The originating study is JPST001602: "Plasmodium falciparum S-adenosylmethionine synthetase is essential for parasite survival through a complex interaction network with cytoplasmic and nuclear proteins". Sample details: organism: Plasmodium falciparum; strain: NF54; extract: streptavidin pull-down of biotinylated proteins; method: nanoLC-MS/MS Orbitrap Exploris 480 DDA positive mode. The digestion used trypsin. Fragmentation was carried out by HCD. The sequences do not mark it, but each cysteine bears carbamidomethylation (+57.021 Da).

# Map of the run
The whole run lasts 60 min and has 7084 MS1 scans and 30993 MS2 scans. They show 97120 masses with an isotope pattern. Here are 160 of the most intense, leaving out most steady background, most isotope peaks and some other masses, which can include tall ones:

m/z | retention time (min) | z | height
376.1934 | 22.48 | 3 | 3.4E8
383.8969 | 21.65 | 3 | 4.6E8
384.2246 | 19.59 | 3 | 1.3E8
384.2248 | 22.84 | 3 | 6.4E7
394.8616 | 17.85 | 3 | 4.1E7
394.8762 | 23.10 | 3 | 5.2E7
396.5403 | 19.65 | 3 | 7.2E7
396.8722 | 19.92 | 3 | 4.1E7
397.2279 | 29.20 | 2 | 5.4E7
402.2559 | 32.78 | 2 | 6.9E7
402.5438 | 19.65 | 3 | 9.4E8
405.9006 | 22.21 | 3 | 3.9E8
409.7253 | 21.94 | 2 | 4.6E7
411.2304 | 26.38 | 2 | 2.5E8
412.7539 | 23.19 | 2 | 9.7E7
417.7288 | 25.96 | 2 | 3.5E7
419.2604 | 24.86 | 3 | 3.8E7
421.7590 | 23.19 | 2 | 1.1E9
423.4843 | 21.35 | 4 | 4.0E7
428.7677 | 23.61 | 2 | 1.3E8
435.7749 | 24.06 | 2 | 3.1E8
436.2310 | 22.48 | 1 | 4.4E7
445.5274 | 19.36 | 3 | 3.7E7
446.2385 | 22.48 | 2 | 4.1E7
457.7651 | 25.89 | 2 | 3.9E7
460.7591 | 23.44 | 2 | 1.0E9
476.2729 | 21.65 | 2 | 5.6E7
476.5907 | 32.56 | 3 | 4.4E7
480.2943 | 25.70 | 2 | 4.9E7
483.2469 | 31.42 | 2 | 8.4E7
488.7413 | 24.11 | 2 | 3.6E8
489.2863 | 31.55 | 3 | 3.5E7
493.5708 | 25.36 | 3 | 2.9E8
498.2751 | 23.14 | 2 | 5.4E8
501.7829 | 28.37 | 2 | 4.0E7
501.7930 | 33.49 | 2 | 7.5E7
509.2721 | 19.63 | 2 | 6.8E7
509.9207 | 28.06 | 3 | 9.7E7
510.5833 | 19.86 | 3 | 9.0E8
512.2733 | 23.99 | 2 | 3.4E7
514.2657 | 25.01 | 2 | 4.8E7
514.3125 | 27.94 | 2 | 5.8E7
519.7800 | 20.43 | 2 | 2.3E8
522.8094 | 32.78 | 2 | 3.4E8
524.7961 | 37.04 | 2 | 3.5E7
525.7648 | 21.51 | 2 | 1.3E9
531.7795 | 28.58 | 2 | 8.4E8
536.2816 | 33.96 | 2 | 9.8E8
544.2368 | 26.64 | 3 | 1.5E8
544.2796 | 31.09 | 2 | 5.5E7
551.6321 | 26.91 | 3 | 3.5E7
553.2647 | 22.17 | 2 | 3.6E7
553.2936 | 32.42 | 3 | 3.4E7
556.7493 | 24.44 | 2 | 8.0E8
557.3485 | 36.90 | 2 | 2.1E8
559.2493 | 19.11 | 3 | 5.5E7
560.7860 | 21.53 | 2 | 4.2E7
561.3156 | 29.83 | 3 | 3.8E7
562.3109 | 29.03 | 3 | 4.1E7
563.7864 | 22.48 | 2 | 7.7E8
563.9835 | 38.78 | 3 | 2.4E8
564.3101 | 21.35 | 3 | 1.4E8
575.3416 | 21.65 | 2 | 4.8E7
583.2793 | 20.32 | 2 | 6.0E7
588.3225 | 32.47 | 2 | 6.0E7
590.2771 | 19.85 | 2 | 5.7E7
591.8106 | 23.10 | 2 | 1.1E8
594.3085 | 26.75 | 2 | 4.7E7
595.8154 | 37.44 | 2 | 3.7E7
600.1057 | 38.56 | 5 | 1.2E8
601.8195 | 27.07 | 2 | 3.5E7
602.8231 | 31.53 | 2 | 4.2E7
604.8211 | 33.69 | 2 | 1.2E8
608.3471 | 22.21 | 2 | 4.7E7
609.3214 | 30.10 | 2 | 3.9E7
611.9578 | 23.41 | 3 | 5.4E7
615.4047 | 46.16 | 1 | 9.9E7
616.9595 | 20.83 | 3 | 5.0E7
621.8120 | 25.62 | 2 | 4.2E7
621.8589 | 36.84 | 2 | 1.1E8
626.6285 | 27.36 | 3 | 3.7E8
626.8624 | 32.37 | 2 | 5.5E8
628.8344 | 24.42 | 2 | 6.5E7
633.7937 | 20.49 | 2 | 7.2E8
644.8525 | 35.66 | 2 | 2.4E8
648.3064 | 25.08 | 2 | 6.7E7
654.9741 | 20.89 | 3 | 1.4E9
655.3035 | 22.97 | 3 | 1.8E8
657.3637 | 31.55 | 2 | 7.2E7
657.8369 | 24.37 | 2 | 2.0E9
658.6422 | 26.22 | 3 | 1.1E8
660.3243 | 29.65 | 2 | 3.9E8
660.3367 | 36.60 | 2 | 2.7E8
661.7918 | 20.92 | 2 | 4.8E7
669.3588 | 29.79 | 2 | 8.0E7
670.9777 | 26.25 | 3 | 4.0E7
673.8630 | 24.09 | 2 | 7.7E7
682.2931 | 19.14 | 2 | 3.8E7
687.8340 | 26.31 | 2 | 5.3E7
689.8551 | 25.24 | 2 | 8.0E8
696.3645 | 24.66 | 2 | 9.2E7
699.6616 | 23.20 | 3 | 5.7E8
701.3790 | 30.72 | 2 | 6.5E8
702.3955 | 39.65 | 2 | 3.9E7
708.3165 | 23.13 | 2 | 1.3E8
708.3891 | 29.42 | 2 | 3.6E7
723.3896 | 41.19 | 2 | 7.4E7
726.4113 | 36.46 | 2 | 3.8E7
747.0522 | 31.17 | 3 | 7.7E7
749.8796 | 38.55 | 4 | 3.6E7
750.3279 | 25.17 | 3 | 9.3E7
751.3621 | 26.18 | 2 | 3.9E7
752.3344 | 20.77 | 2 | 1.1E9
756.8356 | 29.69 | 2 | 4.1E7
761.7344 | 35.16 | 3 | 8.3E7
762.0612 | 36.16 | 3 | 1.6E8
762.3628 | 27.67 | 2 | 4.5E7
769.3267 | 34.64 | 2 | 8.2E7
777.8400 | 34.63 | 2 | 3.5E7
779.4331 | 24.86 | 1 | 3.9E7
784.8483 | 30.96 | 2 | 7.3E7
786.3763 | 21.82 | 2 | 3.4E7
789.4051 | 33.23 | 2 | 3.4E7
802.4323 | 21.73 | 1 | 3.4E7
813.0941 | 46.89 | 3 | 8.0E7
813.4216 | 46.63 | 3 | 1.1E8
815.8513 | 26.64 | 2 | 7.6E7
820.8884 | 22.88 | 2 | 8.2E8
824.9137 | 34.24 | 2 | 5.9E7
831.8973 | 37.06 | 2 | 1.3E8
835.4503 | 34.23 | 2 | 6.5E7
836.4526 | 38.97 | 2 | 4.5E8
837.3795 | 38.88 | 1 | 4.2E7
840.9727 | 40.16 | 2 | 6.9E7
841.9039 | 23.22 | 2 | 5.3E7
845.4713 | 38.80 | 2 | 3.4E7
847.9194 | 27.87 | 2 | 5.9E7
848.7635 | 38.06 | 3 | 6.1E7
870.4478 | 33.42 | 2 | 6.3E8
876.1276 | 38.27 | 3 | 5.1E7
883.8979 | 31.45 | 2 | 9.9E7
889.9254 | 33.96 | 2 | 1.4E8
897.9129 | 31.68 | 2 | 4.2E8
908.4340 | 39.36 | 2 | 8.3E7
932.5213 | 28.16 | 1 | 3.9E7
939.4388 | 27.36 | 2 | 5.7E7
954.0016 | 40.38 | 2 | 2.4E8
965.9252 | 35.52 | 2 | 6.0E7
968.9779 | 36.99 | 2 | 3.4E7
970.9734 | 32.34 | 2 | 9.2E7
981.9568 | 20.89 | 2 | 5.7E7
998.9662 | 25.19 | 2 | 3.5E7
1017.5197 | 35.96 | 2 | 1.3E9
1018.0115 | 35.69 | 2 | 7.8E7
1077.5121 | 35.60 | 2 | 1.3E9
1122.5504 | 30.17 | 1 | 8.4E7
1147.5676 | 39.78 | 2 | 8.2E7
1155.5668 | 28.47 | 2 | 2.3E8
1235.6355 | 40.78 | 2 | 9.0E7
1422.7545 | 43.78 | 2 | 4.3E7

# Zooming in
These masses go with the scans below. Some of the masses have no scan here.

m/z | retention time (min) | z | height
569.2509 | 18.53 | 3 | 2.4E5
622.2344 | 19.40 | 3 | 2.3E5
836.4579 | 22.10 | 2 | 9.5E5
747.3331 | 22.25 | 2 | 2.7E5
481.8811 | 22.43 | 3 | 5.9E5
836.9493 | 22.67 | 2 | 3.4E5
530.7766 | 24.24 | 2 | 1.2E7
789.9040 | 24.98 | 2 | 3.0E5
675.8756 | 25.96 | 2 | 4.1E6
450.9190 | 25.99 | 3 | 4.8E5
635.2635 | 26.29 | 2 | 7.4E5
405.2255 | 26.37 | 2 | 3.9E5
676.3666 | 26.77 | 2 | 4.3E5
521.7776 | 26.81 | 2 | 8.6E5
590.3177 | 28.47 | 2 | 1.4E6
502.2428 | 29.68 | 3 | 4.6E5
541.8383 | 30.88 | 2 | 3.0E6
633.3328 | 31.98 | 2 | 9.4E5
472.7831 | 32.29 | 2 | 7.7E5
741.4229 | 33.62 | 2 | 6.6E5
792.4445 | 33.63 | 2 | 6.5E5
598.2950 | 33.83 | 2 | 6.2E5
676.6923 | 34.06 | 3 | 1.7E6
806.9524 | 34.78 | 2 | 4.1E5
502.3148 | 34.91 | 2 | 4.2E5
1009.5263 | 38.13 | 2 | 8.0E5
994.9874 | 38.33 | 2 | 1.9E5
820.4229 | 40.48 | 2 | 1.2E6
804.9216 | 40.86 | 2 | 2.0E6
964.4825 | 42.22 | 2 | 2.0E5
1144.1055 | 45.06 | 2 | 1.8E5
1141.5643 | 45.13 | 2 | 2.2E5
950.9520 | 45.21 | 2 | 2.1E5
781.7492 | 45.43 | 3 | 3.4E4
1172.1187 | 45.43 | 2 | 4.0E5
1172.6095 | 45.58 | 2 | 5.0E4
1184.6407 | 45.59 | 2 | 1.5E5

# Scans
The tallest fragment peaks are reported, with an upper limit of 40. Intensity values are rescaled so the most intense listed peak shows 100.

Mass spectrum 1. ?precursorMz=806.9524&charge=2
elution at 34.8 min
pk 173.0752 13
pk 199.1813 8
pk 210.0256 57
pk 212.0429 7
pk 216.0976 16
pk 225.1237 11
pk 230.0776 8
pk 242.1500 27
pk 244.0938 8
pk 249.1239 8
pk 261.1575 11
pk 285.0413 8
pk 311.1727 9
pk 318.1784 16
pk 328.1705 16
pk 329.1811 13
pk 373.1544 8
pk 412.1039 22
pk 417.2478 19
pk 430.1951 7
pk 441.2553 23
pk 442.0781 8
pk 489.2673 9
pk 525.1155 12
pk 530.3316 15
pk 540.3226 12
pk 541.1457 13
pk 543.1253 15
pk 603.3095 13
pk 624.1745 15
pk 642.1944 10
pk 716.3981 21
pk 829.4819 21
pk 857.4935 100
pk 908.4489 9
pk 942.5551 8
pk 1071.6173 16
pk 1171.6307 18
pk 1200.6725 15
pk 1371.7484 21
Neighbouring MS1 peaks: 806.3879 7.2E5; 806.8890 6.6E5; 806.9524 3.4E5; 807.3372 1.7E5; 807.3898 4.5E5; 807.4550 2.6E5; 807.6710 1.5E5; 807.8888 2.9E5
Peaks accounted for: y4 (489.2673); y5 (603.3095); y6 (716.3981); y7 (829.4819); y8 (942.5551); y10 (1171.6307); y12 (1371.7484); b2 (242.1500); b3 (329.1811); b2-NH3 (225.1237); b3-H2O (311.1727); internal SLND (430.1951)
Match: LQSLNDIILNDNIK (prob. 99%)

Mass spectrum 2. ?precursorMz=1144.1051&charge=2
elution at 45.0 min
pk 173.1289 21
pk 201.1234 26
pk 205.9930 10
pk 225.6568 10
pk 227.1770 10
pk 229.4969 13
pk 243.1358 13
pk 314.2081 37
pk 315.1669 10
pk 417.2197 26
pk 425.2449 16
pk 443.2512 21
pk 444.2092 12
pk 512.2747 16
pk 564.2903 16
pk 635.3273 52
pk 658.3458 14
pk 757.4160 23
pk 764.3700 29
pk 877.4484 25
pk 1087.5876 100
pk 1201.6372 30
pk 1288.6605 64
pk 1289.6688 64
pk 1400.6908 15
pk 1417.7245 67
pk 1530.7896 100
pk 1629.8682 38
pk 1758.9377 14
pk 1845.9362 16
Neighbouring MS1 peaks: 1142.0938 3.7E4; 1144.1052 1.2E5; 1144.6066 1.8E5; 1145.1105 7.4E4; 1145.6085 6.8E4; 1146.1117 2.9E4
Peaks accounted for: y4 (417.2197); y5 (564.2903); y6 (635.3273); y7 (764.3700); y8 (877.4484); y10 (1087.5876); y11 (1201.6372); y12 (1288.6605); y13 (1417.7245); y14 (1530.7896); y15 (1629.8682); b2 (201.1234); b3 (314.2081); b4 (443.2512); b6 (658.3458); b7 (757.4160); y13-NH3 (1400.6908); b4-H2O (425.2449); b5-H2O (512.2747); a2 (173.1289); internal LI (227.1770); internal IE (243.1358); internal SQV (315.1669); internal ESQV (444.2092); y12 iso1 (1289.6688)
Match: SLIESQVLESNPLLEAFGNAR (prob. 99%)

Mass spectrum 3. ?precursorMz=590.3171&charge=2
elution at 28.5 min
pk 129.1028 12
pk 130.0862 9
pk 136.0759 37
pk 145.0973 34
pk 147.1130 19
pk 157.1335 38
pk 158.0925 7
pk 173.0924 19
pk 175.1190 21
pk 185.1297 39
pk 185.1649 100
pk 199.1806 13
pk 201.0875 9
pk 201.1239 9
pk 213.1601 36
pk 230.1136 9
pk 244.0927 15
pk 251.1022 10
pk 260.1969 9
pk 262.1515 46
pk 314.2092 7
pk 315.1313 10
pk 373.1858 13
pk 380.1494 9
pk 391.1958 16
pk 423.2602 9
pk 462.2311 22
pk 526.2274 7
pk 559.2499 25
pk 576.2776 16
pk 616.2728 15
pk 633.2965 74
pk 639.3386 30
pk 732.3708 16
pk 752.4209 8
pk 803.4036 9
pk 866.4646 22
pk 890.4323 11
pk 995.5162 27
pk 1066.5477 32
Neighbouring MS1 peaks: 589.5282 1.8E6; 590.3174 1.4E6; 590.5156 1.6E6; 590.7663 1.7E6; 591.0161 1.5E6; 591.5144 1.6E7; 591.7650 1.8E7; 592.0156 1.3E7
Peaks accounted for: y1 (147.1130); y2 (260.1969); y3 (423.2602); y5 (639.3386); y6 (752.4209); y7 (866.4646); y8 (995.5162); y9 (1066.5477); b2 (185.1297); y1-H2O (129.1028); y1-NH3 (130.0862); a2 (157.1335); internal AEN (315.1313); internal SEY (380.1494); Imm-Y (136.0759)
Match: IAENISEYIK (prob. 99%)

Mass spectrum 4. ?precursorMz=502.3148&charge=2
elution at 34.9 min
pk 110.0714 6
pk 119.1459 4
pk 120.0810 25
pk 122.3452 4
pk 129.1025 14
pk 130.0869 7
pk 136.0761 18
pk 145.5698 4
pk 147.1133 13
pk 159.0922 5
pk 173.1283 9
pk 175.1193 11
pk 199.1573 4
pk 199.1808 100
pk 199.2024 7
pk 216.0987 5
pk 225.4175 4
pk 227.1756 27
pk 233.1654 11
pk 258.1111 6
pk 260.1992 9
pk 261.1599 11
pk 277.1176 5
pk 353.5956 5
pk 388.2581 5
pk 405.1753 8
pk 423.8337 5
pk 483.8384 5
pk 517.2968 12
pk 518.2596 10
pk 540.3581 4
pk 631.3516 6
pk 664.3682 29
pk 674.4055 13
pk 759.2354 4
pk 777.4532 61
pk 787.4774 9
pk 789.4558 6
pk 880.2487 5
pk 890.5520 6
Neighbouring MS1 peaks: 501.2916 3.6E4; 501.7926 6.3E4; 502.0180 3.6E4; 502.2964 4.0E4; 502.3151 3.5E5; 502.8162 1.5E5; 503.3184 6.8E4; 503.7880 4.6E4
Peaks accounted for: y1 (147.1133); y2 (260.1992); y3 (388.2581); y4 (517.2968); y5 (664.3682); y6 (777.4532); y7 (890.5520); b2 (227.1756); y1-H2O (129.1025); y1-NH3 (130.0869); a2 (199.1808); internal IF-CO (233.1654); internal EQ (258.1111); internal IF (261.1599); internal FE (277.1176); internal FEQ (405.1753); internal IFEQ (518.2596); Imm-F (120.0810)
Match: LIIFEQLK (prob. 99%)

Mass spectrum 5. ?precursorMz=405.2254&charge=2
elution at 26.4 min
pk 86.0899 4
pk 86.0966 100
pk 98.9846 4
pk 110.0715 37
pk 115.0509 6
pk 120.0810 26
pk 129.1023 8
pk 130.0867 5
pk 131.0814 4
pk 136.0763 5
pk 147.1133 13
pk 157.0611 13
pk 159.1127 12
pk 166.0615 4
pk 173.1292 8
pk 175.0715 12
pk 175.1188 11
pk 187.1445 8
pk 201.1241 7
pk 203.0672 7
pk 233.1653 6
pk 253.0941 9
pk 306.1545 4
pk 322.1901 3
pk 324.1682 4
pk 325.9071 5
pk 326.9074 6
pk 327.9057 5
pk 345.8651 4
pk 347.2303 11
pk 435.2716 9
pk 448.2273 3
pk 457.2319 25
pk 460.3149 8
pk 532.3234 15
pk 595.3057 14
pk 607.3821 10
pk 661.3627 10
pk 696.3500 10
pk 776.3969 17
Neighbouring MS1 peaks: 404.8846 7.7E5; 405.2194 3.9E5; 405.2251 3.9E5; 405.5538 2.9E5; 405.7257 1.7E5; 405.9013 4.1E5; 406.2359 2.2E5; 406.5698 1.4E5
Peaks accounted for: y1 (147.1133); y3 (347.2303); y4 (460.3149); y5 (607.3821); b2 (203.0672); y1-H2O (129.1023); y1-NH3 (130.0867); a2 (175.0715); internal IS-CO (173.1292); internal IS (201.1241); Imm-L/I (86.0966); Imm-F (120.0810)
Match: SDFISIK (prob. 65%)

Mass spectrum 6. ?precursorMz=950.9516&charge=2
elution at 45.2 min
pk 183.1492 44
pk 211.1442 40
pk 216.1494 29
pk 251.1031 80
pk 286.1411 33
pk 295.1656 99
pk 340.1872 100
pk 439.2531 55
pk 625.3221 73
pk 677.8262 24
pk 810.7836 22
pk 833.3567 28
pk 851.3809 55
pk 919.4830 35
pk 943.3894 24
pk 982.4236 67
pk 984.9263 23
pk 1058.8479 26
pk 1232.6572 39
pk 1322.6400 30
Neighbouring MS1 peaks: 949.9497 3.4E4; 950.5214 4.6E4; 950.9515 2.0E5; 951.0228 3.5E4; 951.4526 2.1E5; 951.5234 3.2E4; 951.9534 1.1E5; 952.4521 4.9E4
Peaks accounted for: y2 (295.1656); y8 (919.4830); b2 (251.1031); b7 (851.3809); b8 (982.4236); internal VAD (286.1411); internal PLE (340.1872); internal PLEV (439.2531); internal PLEVAD (625.3221)
Match: YSTQIEEMPLEVADYL (prob. 90%)

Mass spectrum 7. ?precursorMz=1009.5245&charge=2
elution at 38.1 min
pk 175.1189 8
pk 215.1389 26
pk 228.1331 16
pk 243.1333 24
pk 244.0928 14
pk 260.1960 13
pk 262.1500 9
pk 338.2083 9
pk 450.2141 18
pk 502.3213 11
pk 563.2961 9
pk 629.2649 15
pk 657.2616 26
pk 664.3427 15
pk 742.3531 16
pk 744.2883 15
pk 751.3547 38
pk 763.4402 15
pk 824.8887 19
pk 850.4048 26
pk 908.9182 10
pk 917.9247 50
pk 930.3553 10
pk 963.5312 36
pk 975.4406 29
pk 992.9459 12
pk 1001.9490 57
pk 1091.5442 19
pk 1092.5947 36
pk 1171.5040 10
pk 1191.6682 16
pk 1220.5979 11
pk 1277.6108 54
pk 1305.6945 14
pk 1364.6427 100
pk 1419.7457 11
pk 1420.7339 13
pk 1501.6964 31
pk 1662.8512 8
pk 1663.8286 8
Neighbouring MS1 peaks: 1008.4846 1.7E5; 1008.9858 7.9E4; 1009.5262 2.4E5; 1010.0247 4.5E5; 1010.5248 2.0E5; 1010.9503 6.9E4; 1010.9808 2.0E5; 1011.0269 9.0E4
Peaks accounted for: y2 (260.1960); y4 (502.3213); y6 (763.4402); y9 (1092.5947); y10 (1191.6682); y11 (1305.6945); y12 (1419.7457); y14 (1662.8512); b2 (243.1333); b3-H2O (338.2083); a2 (215.1389)
Match: ELLNENNVESLNFEIIK (prob. 99%)

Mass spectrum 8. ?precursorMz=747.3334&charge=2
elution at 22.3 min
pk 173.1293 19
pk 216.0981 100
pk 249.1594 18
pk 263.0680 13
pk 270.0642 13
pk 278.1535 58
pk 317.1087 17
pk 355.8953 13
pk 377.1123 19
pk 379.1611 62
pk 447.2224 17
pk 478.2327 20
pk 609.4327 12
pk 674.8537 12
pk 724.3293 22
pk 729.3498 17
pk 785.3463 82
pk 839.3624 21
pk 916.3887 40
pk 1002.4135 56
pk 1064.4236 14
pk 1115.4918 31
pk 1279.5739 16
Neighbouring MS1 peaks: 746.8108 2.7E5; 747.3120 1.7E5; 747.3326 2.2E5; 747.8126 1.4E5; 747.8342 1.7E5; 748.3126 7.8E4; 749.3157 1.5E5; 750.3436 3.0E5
Peaks accounted for: y4 (447.2224); y6 (724.3293); y7 (839.3624); y8 (1002.4135); y9 (1115.4918); b2 (216.0981); b3 (379.1611); b7-NH3 (916.3887)
Match: TNYIYDYNEGNK (prob. 99%)

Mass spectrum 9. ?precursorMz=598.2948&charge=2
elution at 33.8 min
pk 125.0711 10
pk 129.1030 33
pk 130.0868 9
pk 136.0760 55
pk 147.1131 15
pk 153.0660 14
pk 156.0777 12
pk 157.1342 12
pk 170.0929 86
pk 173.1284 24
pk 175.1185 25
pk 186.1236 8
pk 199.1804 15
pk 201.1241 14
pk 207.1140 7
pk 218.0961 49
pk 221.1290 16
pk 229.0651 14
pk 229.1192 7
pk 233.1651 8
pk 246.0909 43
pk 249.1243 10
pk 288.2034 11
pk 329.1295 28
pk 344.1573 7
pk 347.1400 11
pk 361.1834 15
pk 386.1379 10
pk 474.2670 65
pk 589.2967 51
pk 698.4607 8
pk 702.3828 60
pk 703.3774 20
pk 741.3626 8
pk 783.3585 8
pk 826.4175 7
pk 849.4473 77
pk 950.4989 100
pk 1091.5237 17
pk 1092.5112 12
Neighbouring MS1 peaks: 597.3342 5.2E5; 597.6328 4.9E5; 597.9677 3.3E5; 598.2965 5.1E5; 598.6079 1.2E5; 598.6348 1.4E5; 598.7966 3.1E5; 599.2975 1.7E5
Peaks accounted for: y1 (175.1185); y3 (361.1834); y4 (474.2670); y5 (589.2967); y6 (702.3828); y7 (849.4473); y8 (950.4989); b2 (246.0909); b3 (347.1400); y3-NH3 (344.1573); b2-NH3 (229.0651); b3-H2O (329.1295); a2 (218.0961); internal LD-CO (201.1241); internal TF-CO (221.1290); internal LD (229.1192); internal TF (249.1243)
Match: NMTFLDLGER (prob. 99%)

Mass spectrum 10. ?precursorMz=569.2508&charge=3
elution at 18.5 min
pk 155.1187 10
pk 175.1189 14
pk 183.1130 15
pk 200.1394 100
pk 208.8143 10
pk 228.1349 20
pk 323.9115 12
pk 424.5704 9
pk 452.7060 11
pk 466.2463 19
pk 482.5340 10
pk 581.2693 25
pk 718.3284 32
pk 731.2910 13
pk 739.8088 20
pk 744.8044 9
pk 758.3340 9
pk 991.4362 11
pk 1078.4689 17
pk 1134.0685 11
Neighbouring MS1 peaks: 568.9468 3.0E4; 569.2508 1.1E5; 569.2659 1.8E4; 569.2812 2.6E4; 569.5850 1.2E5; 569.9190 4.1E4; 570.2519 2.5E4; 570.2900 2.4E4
Peaks accounted for: y1 (175.1189); y3 (466.2463); y4 (581.2693); y5 (718.3284); y6 2+ (452.7060); y7 (991.4362); y8 (1078.4689); y12 2+ (739.8088); b2 (228.1349); y12-NH3 2+ (731.2910); a2 (200.1394)
Match: NIGNNDSSWHDQYR (prob. 99%)

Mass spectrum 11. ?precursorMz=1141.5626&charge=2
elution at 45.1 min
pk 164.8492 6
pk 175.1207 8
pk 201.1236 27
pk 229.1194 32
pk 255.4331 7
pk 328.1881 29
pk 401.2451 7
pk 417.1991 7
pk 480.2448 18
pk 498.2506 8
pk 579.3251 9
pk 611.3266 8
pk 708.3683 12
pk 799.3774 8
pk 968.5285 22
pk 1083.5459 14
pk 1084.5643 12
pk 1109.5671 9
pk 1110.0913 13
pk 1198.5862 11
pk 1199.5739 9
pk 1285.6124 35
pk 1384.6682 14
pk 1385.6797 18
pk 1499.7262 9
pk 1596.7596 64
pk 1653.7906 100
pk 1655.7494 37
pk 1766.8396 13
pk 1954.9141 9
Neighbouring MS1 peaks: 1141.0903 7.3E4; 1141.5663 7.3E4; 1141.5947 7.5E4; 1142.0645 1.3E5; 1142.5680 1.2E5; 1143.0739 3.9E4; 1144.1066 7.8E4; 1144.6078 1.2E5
Peaks accounted for: y1 (175.1207); y4 (579.3251); y5 (708.3683); y7 (968.5285); y8 (1083.5459); y9 (1198.5862); y10 (1285.6124); y11 (1384.6682); y12 (1499.7262); y13 (1596.7596); y14 (1653.7906); y15 (1766.8396); y17 (1954.9141); b2 (229.1194); b3 (328.1881); b11 (1084.5643); b12 (1199.5739); b5-H2O (498.2506); a2 (201.1236); y11 iso1 (1385.6797)
Match: DLVSTLGPDVSDDFLEQLYR (prob. 99%)

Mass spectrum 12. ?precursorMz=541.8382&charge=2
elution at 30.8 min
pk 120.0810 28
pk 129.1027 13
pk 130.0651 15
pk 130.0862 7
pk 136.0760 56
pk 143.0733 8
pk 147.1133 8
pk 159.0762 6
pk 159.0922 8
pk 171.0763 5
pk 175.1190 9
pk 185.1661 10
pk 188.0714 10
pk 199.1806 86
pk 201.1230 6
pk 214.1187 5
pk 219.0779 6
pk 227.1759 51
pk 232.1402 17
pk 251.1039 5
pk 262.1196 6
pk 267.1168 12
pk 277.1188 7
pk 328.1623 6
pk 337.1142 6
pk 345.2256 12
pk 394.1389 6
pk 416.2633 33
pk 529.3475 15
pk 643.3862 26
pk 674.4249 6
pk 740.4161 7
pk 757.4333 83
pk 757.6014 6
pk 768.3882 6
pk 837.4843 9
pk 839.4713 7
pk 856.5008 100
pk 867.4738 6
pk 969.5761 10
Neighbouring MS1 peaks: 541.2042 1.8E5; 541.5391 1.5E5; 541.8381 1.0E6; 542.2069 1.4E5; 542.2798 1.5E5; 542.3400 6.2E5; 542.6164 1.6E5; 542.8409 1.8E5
Peaks accounted for: y1 (175.1190); y2 (232.1402); y3 (345.2256); y4 (416.2633); y5 (529.3475); y6 (643.3862); y7 (757.4333); y8 (856.5008); y9 (969.5761); b2 (227.1759); y8-NH3 (839.4713); a2 (199.1806); internal VN (214.1187); internal VNN (328.1623)
Match: LLVNNLAIGR (prob. 99%)

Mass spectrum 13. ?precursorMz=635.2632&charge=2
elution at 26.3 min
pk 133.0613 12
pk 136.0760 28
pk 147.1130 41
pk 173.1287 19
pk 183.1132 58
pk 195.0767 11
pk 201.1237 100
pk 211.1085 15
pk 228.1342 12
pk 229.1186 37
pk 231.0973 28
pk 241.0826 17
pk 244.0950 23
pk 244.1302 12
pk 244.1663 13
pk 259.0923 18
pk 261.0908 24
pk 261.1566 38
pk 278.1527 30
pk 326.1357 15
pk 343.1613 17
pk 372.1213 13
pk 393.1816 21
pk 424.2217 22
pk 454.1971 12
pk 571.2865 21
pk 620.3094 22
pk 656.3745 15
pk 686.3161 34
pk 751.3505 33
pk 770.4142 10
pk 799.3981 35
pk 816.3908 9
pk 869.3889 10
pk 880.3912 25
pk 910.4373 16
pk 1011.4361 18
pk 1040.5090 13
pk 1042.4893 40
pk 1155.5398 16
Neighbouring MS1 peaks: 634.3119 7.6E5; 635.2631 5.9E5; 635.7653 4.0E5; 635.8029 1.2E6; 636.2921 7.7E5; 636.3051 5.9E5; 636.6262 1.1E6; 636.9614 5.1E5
Peaks accounted for: y1 (147.1130); y2 (278.1527); y3 (393.1816); y5 (620.3094); y6 (751.3505); y7 (880.3912); y8 (1011.4361); b2 (259.0923); b2-H2O (241.0826); b3-H2O (372.1213); a2 (231.0973); internal NID (343.1613)
Match: EEMEMNIDMK (prob. 99%)
Probably mixed in: EVDQLDFYNK [z=2] - b2 (229.1186); y2 (261.1566); y3 (424.2217); y4 (571.2865); y5 (686.3161); y6 (799.3981); y8 (1042.4893)

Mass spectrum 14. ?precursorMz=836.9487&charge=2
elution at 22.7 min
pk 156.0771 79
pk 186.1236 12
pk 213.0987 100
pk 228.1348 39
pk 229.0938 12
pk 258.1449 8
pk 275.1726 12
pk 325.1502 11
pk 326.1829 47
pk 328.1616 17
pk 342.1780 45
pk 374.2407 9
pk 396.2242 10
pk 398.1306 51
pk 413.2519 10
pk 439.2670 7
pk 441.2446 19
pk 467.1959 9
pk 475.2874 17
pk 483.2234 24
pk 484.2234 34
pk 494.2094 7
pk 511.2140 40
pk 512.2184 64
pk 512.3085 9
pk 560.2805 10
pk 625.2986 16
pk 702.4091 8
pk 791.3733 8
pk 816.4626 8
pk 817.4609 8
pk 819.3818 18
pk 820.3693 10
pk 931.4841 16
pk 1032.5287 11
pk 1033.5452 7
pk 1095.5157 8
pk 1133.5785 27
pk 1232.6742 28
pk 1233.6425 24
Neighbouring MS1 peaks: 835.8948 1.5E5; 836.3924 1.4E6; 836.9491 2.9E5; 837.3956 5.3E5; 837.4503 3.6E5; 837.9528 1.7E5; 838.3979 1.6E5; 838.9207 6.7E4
Peaks accounted for: y2 (275.1726); y3 (374.2407); y4 (475.2874); y6 (702.4091); y7 (816.4626); y8 (931.4841); y9 (1032.5287); y10 (1133.5785); b2 (228.1348); b3 (342.1780); b4 (441.2446); y2-NH3 (258.1449); b3-NH3 (325.1502); a4 (413.2519); internal NNV (328.1616)
Match: INNVVTTN(deam)NNITVQK (prob. 80%) or INNVVTTNN(deam)NITVQK (prob. 15%)

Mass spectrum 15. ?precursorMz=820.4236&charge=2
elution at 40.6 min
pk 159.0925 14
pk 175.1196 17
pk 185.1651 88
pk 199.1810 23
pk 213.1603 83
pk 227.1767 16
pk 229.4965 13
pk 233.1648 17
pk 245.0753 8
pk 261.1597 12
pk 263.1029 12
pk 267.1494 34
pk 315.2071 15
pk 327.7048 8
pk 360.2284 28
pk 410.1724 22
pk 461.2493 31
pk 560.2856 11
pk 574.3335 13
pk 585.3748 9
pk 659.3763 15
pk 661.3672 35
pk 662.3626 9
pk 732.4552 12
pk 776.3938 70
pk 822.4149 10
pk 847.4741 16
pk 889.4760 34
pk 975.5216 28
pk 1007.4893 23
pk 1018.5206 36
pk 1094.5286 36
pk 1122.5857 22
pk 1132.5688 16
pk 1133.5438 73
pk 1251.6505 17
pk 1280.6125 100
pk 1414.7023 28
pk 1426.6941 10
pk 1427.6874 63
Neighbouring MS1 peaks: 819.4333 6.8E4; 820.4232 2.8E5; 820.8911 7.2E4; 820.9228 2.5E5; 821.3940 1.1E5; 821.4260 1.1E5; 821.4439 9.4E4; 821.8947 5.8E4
Peaks accounted for: y1 (175.1196); y4 (461.2493); y5 (574.3335); y6 (661.3672); y7 (776.3938); y8 (889.4760); y9 (1018.5206); y10 (1133.5438); y11 (1280.6125); y12 (1427.6874); b2 (213.1603); b3 (360.2284); a2 (185.1651); internal LF-CO (233.1648); internal DE (245.0753); internal LF (261.1597); internal FD (263.1029); internal FFD (410.1724)
Match: VLFFDELDSIGTQR (prob. 99%)

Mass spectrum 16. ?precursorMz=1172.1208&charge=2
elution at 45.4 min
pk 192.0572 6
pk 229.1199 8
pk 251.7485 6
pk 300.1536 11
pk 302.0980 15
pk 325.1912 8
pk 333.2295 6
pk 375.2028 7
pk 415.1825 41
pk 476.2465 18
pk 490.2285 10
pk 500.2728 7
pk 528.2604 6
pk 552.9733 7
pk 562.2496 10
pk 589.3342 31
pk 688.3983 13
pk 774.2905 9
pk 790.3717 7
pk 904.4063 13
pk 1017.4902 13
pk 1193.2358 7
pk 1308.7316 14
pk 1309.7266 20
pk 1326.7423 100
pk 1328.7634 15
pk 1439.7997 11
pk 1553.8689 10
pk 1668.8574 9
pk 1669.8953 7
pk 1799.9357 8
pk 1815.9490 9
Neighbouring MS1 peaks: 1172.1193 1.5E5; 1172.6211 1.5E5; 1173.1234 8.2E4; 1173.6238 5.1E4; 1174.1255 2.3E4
Peaks accounted for: y3 (375.2028); y4 (476.2465); y5 (589.3342); y6 (688.3983); y12 (1326.7423); y13 (1439.7997); y14 (1553.8689); y16 (1815.9490); b2 (229.1199); b3 (300.1536); b4 (415.1825); b5 (528.2604); b7 (790.3717); b8 (904.4063); b9 (1017.4902); y12-H2O (1308.7316); y12-NH3 (1309.7266); a5 (500.2728); internal DAD (302.0980); internal IFDN (490.2285)
Match: IDADIFDNLPNLNSLVLTNNK (prob. 99%)

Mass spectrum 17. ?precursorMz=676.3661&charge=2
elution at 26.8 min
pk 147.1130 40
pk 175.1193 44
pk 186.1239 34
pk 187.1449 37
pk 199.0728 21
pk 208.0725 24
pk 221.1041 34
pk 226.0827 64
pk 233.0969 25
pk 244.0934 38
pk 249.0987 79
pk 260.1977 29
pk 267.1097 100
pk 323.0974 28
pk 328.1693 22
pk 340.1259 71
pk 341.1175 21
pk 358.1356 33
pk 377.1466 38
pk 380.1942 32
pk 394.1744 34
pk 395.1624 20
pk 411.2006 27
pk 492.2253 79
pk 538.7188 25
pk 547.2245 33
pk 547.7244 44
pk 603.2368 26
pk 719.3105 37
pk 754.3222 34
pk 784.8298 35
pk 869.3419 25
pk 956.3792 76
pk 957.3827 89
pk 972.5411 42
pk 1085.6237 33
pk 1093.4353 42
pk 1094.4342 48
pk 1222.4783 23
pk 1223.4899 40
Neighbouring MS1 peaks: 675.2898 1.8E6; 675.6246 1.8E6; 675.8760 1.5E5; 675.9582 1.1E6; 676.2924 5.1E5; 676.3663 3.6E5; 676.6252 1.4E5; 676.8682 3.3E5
Peaks accounted for: y1 (147.1130); y2 (260.1977); y8 (972.5411); y9 (1085.6237); b2 (267.1097); b3 (380.1942); b2-H2O (249.0987); b6-H2O (719.3105); internal NN(deam)Q (358.1356)
Match: EHLNN(deam)QLEILK (prob. 35%) or EHLN(deam)NQLEILK (prob. 20%) or EHLNNQ(deam)LEILK (prob. 5%)

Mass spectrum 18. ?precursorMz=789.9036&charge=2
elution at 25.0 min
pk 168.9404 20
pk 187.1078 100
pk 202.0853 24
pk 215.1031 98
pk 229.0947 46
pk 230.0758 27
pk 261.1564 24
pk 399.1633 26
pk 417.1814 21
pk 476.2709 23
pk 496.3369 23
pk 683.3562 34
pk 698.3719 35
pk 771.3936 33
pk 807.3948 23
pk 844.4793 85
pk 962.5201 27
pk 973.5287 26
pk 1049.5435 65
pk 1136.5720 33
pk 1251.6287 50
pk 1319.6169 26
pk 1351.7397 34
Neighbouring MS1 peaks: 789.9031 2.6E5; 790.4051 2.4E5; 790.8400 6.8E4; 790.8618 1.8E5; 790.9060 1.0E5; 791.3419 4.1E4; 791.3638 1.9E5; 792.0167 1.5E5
Peaks accounted for: y7 (844.4793); y8 (973.5287); y9 (1136.5720); y10 (1251.6287); b2 (215.1031); b11 (1319.6169); a2 (187.1078); internal PTKEEI (698.3719)
Match: DVLDYEPTKEEIK (prob. 98%)

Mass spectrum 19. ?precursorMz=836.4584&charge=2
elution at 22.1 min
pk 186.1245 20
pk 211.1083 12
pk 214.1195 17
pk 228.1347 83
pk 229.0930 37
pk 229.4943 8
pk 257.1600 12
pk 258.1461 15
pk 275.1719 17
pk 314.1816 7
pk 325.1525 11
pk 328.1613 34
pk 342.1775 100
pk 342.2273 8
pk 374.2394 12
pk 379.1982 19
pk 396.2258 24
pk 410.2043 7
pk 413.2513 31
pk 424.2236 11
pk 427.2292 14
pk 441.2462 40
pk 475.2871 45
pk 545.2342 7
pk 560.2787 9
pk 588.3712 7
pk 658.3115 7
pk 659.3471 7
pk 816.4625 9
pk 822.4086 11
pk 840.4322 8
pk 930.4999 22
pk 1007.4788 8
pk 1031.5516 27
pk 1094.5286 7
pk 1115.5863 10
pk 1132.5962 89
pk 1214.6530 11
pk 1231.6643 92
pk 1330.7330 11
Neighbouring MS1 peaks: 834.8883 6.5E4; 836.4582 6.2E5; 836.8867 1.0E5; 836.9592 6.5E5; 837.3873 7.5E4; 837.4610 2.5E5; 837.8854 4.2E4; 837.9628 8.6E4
Peaks accounted for: y2 (275.1719); y3 (374.2394); y4 (475.2871); y5 (588.3712); y7 (816.4625); y8 (930.4999); y9 (1031.5516); y10 (1132.5962); y11 (1231.6643); y12 (1330.7330); b2 (228.1347); b3 (342.1775); b4 (441.2462); y2-H2O (257.1600); y2-NH3 (258.1461); b2-NH3 (211.1083); b3-NH3 (325.1525); b4-NH3 (424.2236); a3 (314.1816); a4 (413.2513); internal NV-CO (186.1245); internal NV (214.1195); internal NN (229.0930); internal NNV (328.1613); internal NNVV (427.2292)
Match: INNVVTTNNNITVQK (prob. 99%)

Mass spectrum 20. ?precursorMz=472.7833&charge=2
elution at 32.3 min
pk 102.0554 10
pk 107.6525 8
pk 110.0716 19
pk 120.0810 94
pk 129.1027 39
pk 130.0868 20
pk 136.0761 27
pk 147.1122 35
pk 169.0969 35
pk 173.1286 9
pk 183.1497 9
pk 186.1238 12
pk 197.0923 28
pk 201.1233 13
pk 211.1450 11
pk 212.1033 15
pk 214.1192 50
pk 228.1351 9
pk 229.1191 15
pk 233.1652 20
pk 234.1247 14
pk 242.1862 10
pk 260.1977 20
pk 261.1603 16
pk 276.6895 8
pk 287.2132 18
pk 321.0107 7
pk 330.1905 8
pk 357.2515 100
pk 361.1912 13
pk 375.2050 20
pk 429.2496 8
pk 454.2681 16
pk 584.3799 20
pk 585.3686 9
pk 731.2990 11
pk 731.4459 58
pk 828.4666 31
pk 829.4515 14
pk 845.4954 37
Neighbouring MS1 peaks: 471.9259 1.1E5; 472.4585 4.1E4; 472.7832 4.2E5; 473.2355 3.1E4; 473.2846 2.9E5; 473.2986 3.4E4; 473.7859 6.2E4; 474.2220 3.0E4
Peaks accounted for: y1 (147.1122); y2 (260.1977); y3 (357.2515); y5 (584.3799); y6 (731.4459); y7 (845.4954); b2 (214.1192); b3 (361.1912); y1-H2O (129.1027); y1-NH3 (130.0868); y2-H2O (242.1862); y4-NH3 (454.2681); y7-NH3 (828.4666); b2-NH3 (197.0923); a2 (186.1238); internal PL-CO (183.1497); internal PL (211.1450); internal NP (212.1033); internal LN (228.1351); internal FL-CO (233.1652); internal FL (261.1603); internal NFL (375.2050); Imm-F (120.0810)
Match: VNFLNPLK (prob. 99%)

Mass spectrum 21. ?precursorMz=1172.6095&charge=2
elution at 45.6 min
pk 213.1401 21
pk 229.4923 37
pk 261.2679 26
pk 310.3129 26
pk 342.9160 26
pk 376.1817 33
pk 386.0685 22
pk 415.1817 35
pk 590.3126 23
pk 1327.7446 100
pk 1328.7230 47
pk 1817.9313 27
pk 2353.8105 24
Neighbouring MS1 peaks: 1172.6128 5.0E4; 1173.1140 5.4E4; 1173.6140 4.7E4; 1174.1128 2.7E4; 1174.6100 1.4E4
Peaks accounted for: y3 (376.1817); y5 (590.3126); y12 (1327.7446); b4 (415.1817)
Match: IDADIFDNLPNLNSLVLTNN(deam)K (prob. 35%) or IDADIFDNLPNLNSLVLTN(deam)NK (prob. 25%)

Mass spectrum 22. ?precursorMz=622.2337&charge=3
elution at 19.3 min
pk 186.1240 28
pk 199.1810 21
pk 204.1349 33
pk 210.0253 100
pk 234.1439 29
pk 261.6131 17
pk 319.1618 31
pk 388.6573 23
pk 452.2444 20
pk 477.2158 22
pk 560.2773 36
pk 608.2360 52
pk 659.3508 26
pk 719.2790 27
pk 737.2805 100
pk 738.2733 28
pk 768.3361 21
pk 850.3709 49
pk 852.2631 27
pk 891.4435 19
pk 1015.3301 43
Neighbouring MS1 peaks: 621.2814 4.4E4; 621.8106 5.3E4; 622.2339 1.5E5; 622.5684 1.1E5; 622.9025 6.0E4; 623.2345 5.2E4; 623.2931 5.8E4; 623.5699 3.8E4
Peaks accounted for: -
Match: no confident match

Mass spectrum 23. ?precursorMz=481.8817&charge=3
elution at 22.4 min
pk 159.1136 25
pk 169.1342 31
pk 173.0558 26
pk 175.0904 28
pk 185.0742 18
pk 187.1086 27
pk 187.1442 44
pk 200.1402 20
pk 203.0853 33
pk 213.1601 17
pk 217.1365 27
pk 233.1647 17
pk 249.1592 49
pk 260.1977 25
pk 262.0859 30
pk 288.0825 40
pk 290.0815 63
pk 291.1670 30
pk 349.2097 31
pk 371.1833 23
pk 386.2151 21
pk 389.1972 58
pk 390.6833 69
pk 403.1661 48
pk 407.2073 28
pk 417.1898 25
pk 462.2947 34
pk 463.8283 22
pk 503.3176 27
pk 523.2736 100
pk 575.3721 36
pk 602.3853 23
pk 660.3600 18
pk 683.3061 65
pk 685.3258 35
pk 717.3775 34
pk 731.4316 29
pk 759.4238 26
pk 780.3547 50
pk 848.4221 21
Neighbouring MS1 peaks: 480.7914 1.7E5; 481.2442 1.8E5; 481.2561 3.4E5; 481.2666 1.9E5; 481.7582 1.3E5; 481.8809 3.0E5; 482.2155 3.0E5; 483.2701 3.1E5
Peaks accounted for: y5 (523.2736); y6 (683.3061); y7 (780.3547); y7 2+ (390.6833); b2 (290.0815); b3 (403.1661); a2 (262.0859)
Match: CELFNPCGGRPH (prob. 90%)

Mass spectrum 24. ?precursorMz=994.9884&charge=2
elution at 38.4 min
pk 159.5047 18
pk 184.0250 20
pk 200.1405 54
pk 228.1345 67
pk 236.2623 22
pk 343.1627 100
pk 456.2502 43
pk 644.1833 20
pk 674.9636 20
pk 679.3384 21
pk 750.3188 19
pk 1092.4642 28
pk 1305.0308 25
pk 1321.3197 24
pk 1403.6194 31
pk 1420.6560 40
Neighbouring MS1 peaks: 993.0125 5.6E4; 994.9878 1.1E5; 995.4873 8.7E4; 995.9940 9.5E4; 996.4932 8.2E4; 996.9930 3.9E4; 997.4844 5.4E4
Peaks accounted for: y6 (750.3188); y9 (1092.4642); y12 (1420.6560); b2 (228.1345); b3 (343.1627); b4 (456.2502); y12-NH3 (1403.6194); a2 (200.1405)
Match: NIDIINTIENVEDNNMK (prob. 90%)

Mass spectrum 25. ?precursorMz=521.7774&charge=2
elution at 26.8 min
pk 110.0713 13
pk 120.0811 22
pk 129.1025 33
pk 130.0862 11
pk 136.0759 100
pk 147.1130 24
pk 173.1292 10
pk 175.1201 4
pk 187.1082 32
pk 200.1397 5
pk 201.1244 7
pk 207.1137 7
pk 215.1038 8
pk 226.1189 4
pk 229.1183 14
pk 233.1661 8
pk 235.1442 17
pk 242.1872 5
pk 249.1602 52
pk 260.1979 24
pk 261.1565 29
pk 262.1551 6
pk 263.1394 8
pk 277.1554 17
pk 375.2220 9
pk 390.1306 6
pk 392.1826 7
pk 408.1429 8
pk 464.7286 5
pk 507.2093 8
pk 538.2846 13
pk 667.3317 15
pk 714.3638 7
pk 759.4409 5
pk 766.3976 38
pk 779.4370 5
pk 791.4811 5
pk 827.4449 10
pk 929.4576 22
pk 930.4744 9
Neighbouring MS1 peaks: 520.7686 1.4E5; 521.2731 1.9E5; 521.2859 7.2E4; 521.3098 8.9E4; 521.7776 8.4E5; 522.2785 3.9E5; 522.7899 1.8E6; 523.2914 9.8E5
Peaks accounted for: y1 (147.1130); y2 (260.1979); y3 (375.2220); y4 (538.2846); y5 (667.3317); y6 (766.3976); y7 (929.4576); b2 (277.1554); y1-H2O (129.1025); y1-NH3 (130.0862); y2-H2O (242.1872); a2 (249.1602); internal VE-CO (201.1244); internal VE (229.1183); internal YV-CO (235.1442); internal YV (263.1394); internal EYD-H2O (390.1306); internal YVE (392.1826); internal EYD (408.1429); internal VEYD (507.2093); Imm-Y (136.0759)
Match: IYVEYDLK (prob. 99%)

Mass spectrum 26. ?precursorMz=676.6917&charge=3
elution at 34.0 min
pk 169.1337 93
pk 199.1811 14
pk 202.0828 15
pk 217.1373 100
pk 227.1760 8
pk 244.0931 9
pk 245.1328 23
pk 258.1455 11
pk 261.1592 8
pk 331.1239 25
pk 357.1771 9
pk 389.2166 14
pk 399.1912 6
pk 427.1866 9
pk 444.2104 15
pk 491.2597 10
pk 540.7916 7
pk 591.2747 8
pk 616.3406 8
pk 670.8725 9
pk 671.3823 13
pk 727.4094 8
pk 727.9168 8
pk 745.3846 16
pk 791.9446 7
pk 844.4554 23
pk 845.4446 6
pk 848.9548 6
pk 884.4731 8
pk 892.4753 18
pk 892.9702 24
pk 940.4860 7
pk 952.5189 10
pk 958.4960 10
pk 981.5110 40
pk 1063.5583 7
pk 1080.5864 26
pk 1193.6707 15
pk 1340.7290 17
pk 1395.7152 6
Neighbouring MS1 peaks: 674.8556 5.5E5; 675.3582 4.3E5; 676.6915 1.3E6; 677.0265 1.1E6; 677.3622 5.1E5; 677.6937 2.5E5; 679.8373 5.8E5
Peaks accounted for: y3 (389.2166); y5 (616.3406); y6 (745.3846); y7 (844.4554); y8 (981.5110); y8 2+ (491.2597); y9 (1080.5864); y9 2+ (540.7916); y10 (1193.6707); y11 (1340.7290); y11 2+ (670.8725); y12 2+ (727.4094); y13 2+ (791.9446); y14 2+ (848.9548); y15 2+ (892.4753); b2 (245.1328); y2-NH3 (258.1455); y9-NH3 (1063.5583); b12-NH3 (1395.7152); a2 (217.1373); internal SN (202.0828); internal NE (244.0931); internal LF (261.1592); internal SNE (331.1239); internal NEL (357.1771); internal SNEL (444.2104); y12 2+ iso1 (727.9168); y15 2+ iso1 (892.9702)
Match: IMSNELFIVHVENINQK (prob. 99%)

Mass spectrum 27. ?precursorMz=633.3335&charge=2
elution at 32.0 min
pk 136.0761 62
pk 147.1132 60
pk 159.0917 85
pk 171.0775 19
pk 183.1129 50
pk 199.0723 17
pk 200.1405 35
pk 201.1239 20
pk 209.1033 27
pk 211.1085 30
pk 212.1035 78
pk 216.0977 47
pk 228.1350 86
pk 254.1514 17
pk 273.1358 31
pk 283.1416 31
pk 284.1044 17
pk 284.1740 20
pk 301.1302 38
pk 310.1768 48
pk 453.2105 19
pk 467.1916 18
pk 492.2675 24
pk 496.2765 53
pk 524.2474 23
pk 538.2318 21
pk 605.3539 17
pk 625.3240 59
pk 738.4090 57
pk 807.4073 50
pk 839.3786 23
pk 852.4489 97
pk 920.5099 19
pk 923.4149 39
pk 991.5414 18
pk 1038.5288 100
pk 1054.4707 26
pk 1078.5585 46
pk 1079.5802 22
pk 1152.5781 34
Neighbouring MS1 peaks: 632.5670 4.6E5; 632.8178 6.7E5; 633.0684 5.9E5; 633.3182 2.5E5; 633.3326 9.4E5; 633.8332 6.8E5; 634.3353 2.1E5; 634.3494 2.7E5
Peaks accounted for: y1 (147.1132); y2 (310.1768); y4 (496.2765); y5 (625.3240); y6 (738.4090); y7 (852.4489); y8 (1038.5288); y9 (1152.5781); b2 (228.1350); b2-NH3 (211.1085); a2 (200.1405); internal NW-CO (273.1358); internal NW (301.1302); Imm-Y (136.0761); Imm-W (159.0917)
Match: INWNIESVYK (prob. 99%)

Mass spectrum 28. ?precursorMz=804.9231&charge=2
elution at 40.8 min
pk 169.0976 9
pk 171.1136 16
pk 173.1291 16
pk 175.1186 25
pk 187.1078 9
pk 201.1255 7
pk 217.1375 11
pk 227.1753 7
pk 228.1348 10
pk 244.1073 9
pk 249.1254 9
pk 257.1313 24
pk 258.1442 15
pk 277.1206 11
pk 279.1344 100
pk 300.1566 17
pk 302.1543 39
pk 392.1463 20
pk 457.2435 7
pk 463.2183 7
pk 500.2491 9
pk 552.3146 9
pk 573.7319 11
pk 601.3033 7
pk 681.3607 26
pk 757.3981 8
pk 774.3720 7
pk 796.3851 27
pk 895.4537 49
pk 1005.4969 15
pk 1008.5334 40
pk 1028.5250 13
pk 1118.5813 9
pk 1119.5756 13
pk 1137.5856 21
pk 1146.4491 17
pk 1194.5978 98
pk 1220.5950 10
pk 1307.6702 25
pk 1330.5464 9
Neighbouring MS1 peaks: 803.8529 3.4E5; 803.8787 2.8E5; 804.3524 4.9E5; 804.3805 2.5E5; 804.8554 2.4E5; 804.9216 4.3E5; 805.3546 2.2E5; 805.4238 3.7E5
Peaks accounted for: y1 (175.1186); y4 (552.3146); y5 (681.3607); y6 (796.3851); y7 (895.4537); y8 (1008.5334); y9 (1137.5856); y10 (1194.5978); y11 (1307.6702); b2 (171.1136); b3 (302.1543); b6 (601.3033); b11 (1220.5950); y9-H2O (1119.5756); internal LGE (300.1566)
Match: GLMLGEIVDEYTIR (prob. 99%)

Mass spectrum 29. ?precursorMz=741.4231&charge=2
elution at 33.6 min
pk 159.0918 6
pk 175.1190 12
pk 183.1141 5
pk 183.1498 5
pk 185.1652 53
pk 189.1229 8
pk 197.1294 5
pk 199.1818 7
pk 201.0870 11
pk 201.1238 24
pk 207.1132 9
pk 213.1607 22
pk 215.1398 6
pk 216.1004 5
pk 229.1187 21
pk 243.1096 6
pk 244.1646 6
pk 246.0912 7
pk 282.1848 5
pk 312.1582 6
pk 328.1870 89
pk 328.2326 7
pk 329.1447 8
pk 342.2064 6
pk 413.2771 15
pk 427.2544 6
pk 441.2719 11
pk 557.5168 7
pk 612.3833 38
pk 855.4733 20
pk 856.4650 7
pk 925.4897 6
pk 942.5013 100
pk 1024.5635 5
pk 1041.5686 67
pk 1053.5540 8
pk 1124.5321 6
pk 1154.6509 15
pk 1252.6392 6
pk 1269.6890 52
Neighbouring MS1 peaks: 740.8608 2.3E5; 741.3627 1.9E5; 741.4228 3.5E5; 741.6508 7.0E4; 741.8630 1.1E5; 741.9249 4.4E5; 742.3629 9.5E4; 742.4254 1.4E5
Peaks accounted for: y1 (175.1190); y5 (612.3833); y7 (855.4733); y8 (942.5013); y9 (1041.5686); y10 (1154.6509); y11 (1269.6890); b2 (213.1607); b3 (328.1870); b4 (441.2719); a2 (185.1652); a4 (413.2771); internal ID-CO (201.1238); internal ID (229.1187)
Match: VIDIVSNEPNLLR (prob. 99%)

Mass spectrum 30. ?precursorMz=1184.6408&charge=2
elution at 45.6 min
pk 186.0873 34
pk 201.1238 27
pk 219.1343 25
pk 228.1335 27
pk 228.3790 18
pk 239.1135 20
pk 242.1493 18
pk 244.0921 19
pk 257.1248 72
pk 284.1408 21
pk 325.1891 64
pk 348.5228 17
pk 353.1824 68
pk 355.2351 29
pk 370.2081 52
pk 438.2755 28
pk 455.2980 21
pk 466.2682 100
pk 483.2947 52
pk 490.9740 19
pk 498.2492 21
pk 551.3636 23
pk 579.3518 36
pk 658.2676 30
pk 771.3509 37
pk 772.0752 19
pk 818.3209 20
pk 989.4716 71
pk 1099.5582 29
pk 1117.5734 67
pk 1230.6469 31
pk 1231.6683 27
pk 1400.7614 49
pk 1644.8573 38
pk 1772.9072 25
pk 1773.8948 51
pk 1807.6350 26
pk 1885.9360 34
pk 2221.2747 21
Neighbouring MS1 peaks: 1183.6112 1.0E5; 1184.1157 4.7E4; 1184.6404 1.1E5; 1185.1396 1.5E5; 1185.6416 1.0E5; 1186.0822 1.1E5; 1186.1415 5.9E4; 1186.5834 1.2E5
Peaks accounted for: y2 (219.1343); y9 (989.4716); y10 (1117.5734); y11 (1230.6469); y13 (1400.7614); y16 (1772.9072); b2 (186.0873); b3 (257.1248); b4 (370.2081); b5 (483.2947); y2-H2O (201.1238); y10-H2O (1099.5582); b3-H2O (239.1135); b4-NH3 (353.1824); b5-NH3 (466.2682); b6-NH3 (579.3518); a5 (455.2980); internal GAL (242.1493); internal QD (244.0921); internal PW (284.1408); internal GALL (355.2351); internal PWMGGE (658.2676)
Match: QGALLLEQDGIIKPWMGGEISL (prob. 90%)

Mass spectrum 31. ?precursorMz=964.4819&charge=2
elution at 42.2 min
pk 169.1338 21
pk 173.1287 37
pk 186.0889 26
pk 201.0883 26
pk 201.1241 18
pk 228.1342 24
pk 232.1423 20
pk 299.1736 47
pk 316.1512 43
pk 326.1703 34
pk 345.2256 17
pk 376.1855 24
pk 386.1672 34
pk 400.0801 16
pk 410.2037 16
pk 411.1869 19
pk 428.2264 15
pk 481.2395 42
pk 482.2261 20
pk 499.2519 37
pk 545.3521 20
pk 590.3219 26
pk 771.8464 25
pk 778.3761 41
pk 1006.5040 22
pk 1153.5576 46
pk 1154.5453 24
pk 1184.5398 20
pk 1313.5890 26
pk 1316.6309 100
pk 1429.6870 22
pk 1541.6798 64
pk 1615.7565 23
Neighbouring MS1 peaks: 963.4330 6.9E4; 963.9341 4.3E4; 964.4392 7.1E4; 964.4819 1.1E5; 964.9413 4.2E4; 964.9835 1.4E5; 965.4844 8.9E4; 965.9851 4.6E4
Peaks accounted for: y3 (376.1855); y5 (590.3219); y7 (778.3761); y9 (1006.5040); y10 (1153.5576); y11 (1316.6309); y12 (1429.6870); b2 (201.0883); b5 (499.2519); b4-H2O (410.2037); b4-NH3 (411.1869); b5-H2O (481.2395); b5-NH3 (482.2261); internal NA (186.0889); internal IN (228.1342); internal AIN (299.1736)
Match: EAINAIYFIDGMTLDNK (prob. 99%)

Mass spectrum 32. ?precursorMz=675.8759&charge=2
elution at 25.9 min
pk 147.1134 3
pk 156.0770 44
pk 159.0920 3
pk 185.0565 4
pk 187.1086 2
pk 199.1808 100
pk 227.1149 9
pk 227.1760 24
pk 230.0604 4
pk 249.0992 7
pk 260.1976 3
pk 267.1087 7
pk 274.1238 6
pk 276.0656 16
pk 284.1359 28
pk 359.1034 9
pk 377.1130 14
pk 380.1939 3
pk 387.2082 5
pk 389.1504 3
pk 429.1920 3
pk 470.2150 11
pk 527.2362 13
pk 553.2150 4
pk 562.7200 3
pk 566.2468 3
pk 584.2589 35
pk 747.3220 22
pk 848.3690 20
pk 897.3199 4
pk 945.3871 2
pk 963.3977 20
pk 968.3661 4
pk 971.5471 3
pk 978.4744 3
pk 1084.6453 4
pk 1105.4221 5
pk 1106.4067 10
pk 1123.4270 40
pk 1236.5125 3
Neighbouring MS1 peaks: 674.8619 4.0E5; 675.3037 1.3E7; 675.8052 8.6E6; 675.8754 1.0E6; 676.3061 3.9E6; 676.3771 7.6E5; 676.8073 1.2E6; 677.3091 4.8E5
Peaks accounted for: y1 (147.1134); y2 (260.1976); y8 (971.5471); y9 (1084.6453); b2 (267.1087); b3 (380.1939); b8 (978.4744); b2-H2O (249.0992)
Match: EHLNNQLEILK (prob. 90%)

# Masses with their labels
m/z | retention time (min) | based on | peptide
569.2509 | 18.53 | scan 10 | NIGNNDSSWHDQYR
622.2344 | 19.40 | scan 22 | unassigned
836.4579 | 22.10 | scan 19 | INNVVTTNNNITVQK
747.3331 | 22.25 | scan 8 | TNYIYDYNEGNK
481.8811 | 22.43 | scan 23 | CELFNPCGGRPH
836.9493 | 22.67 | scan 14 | INNVVTTN(deam)NNITVQK (site uncertain)
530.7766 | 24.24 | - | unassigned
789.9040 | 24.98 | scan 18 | DVLDYEPTKEEIK
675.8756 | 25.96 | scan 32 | EHLNNQLEILK
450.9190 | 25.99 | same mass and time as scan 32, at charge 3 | EHLNNQLEILK
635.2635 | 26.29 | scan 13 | EEMEMNIDMK
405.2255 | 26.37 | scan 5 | SDFISIK (uncertain)
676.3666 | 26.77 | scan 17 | EHLNN(deam)QLEILK (only a guess)
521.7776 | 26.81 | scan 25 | IYVEYDLK
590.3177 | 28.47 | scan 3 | IAENISEYIK
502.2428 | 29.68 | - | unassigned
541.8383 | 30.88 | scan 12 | LLVNNLAIGR
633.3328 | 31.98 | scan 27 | INWNIESVYK
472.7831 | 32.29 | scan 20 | VNFLNPLK
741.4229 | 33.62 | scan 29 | VIDIVSNEPNLLR
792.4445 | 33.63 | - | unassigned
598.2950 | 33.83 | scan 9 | NMTFLDLGER
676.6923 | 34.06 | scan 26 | IMSNELFIVHVENINQK
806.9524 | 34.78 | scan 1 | LQSLNDIILNDNIK
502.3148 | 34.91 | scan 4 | LIIFEQLK
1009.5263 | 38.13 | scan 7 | ELLNENNVESLNFEIIK
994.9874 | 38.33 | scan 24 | NIDIINTIENVEDNNMK
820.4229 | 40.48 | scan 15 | VLFFDELDSIGTQR
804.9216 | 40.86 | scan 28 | GLMLGEIVDEYTIR
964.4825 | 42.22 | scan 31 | EAINAIYFIDGMTLDNK
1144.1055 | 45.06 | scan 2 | SLIESQVLESNPLLEAFGNAR
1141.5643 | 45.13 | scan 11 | DLVSTLGPDVSDDFLEQLYR
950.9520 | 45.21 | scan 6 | YSTQIEEMPLEVADYL
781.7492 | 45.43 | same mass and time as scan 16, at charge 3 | IDADIFDNLPNLNSLVLTNNK
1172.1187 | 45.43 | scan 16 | IDADIFDNLPNLNSLVLTNNK
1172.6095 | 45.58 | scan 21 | IDADIFDNLPNLNSLVLTNN(deam)K (only a guess)
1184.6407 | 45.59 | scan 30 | QGALLLEQDGIIKPWMGGEISL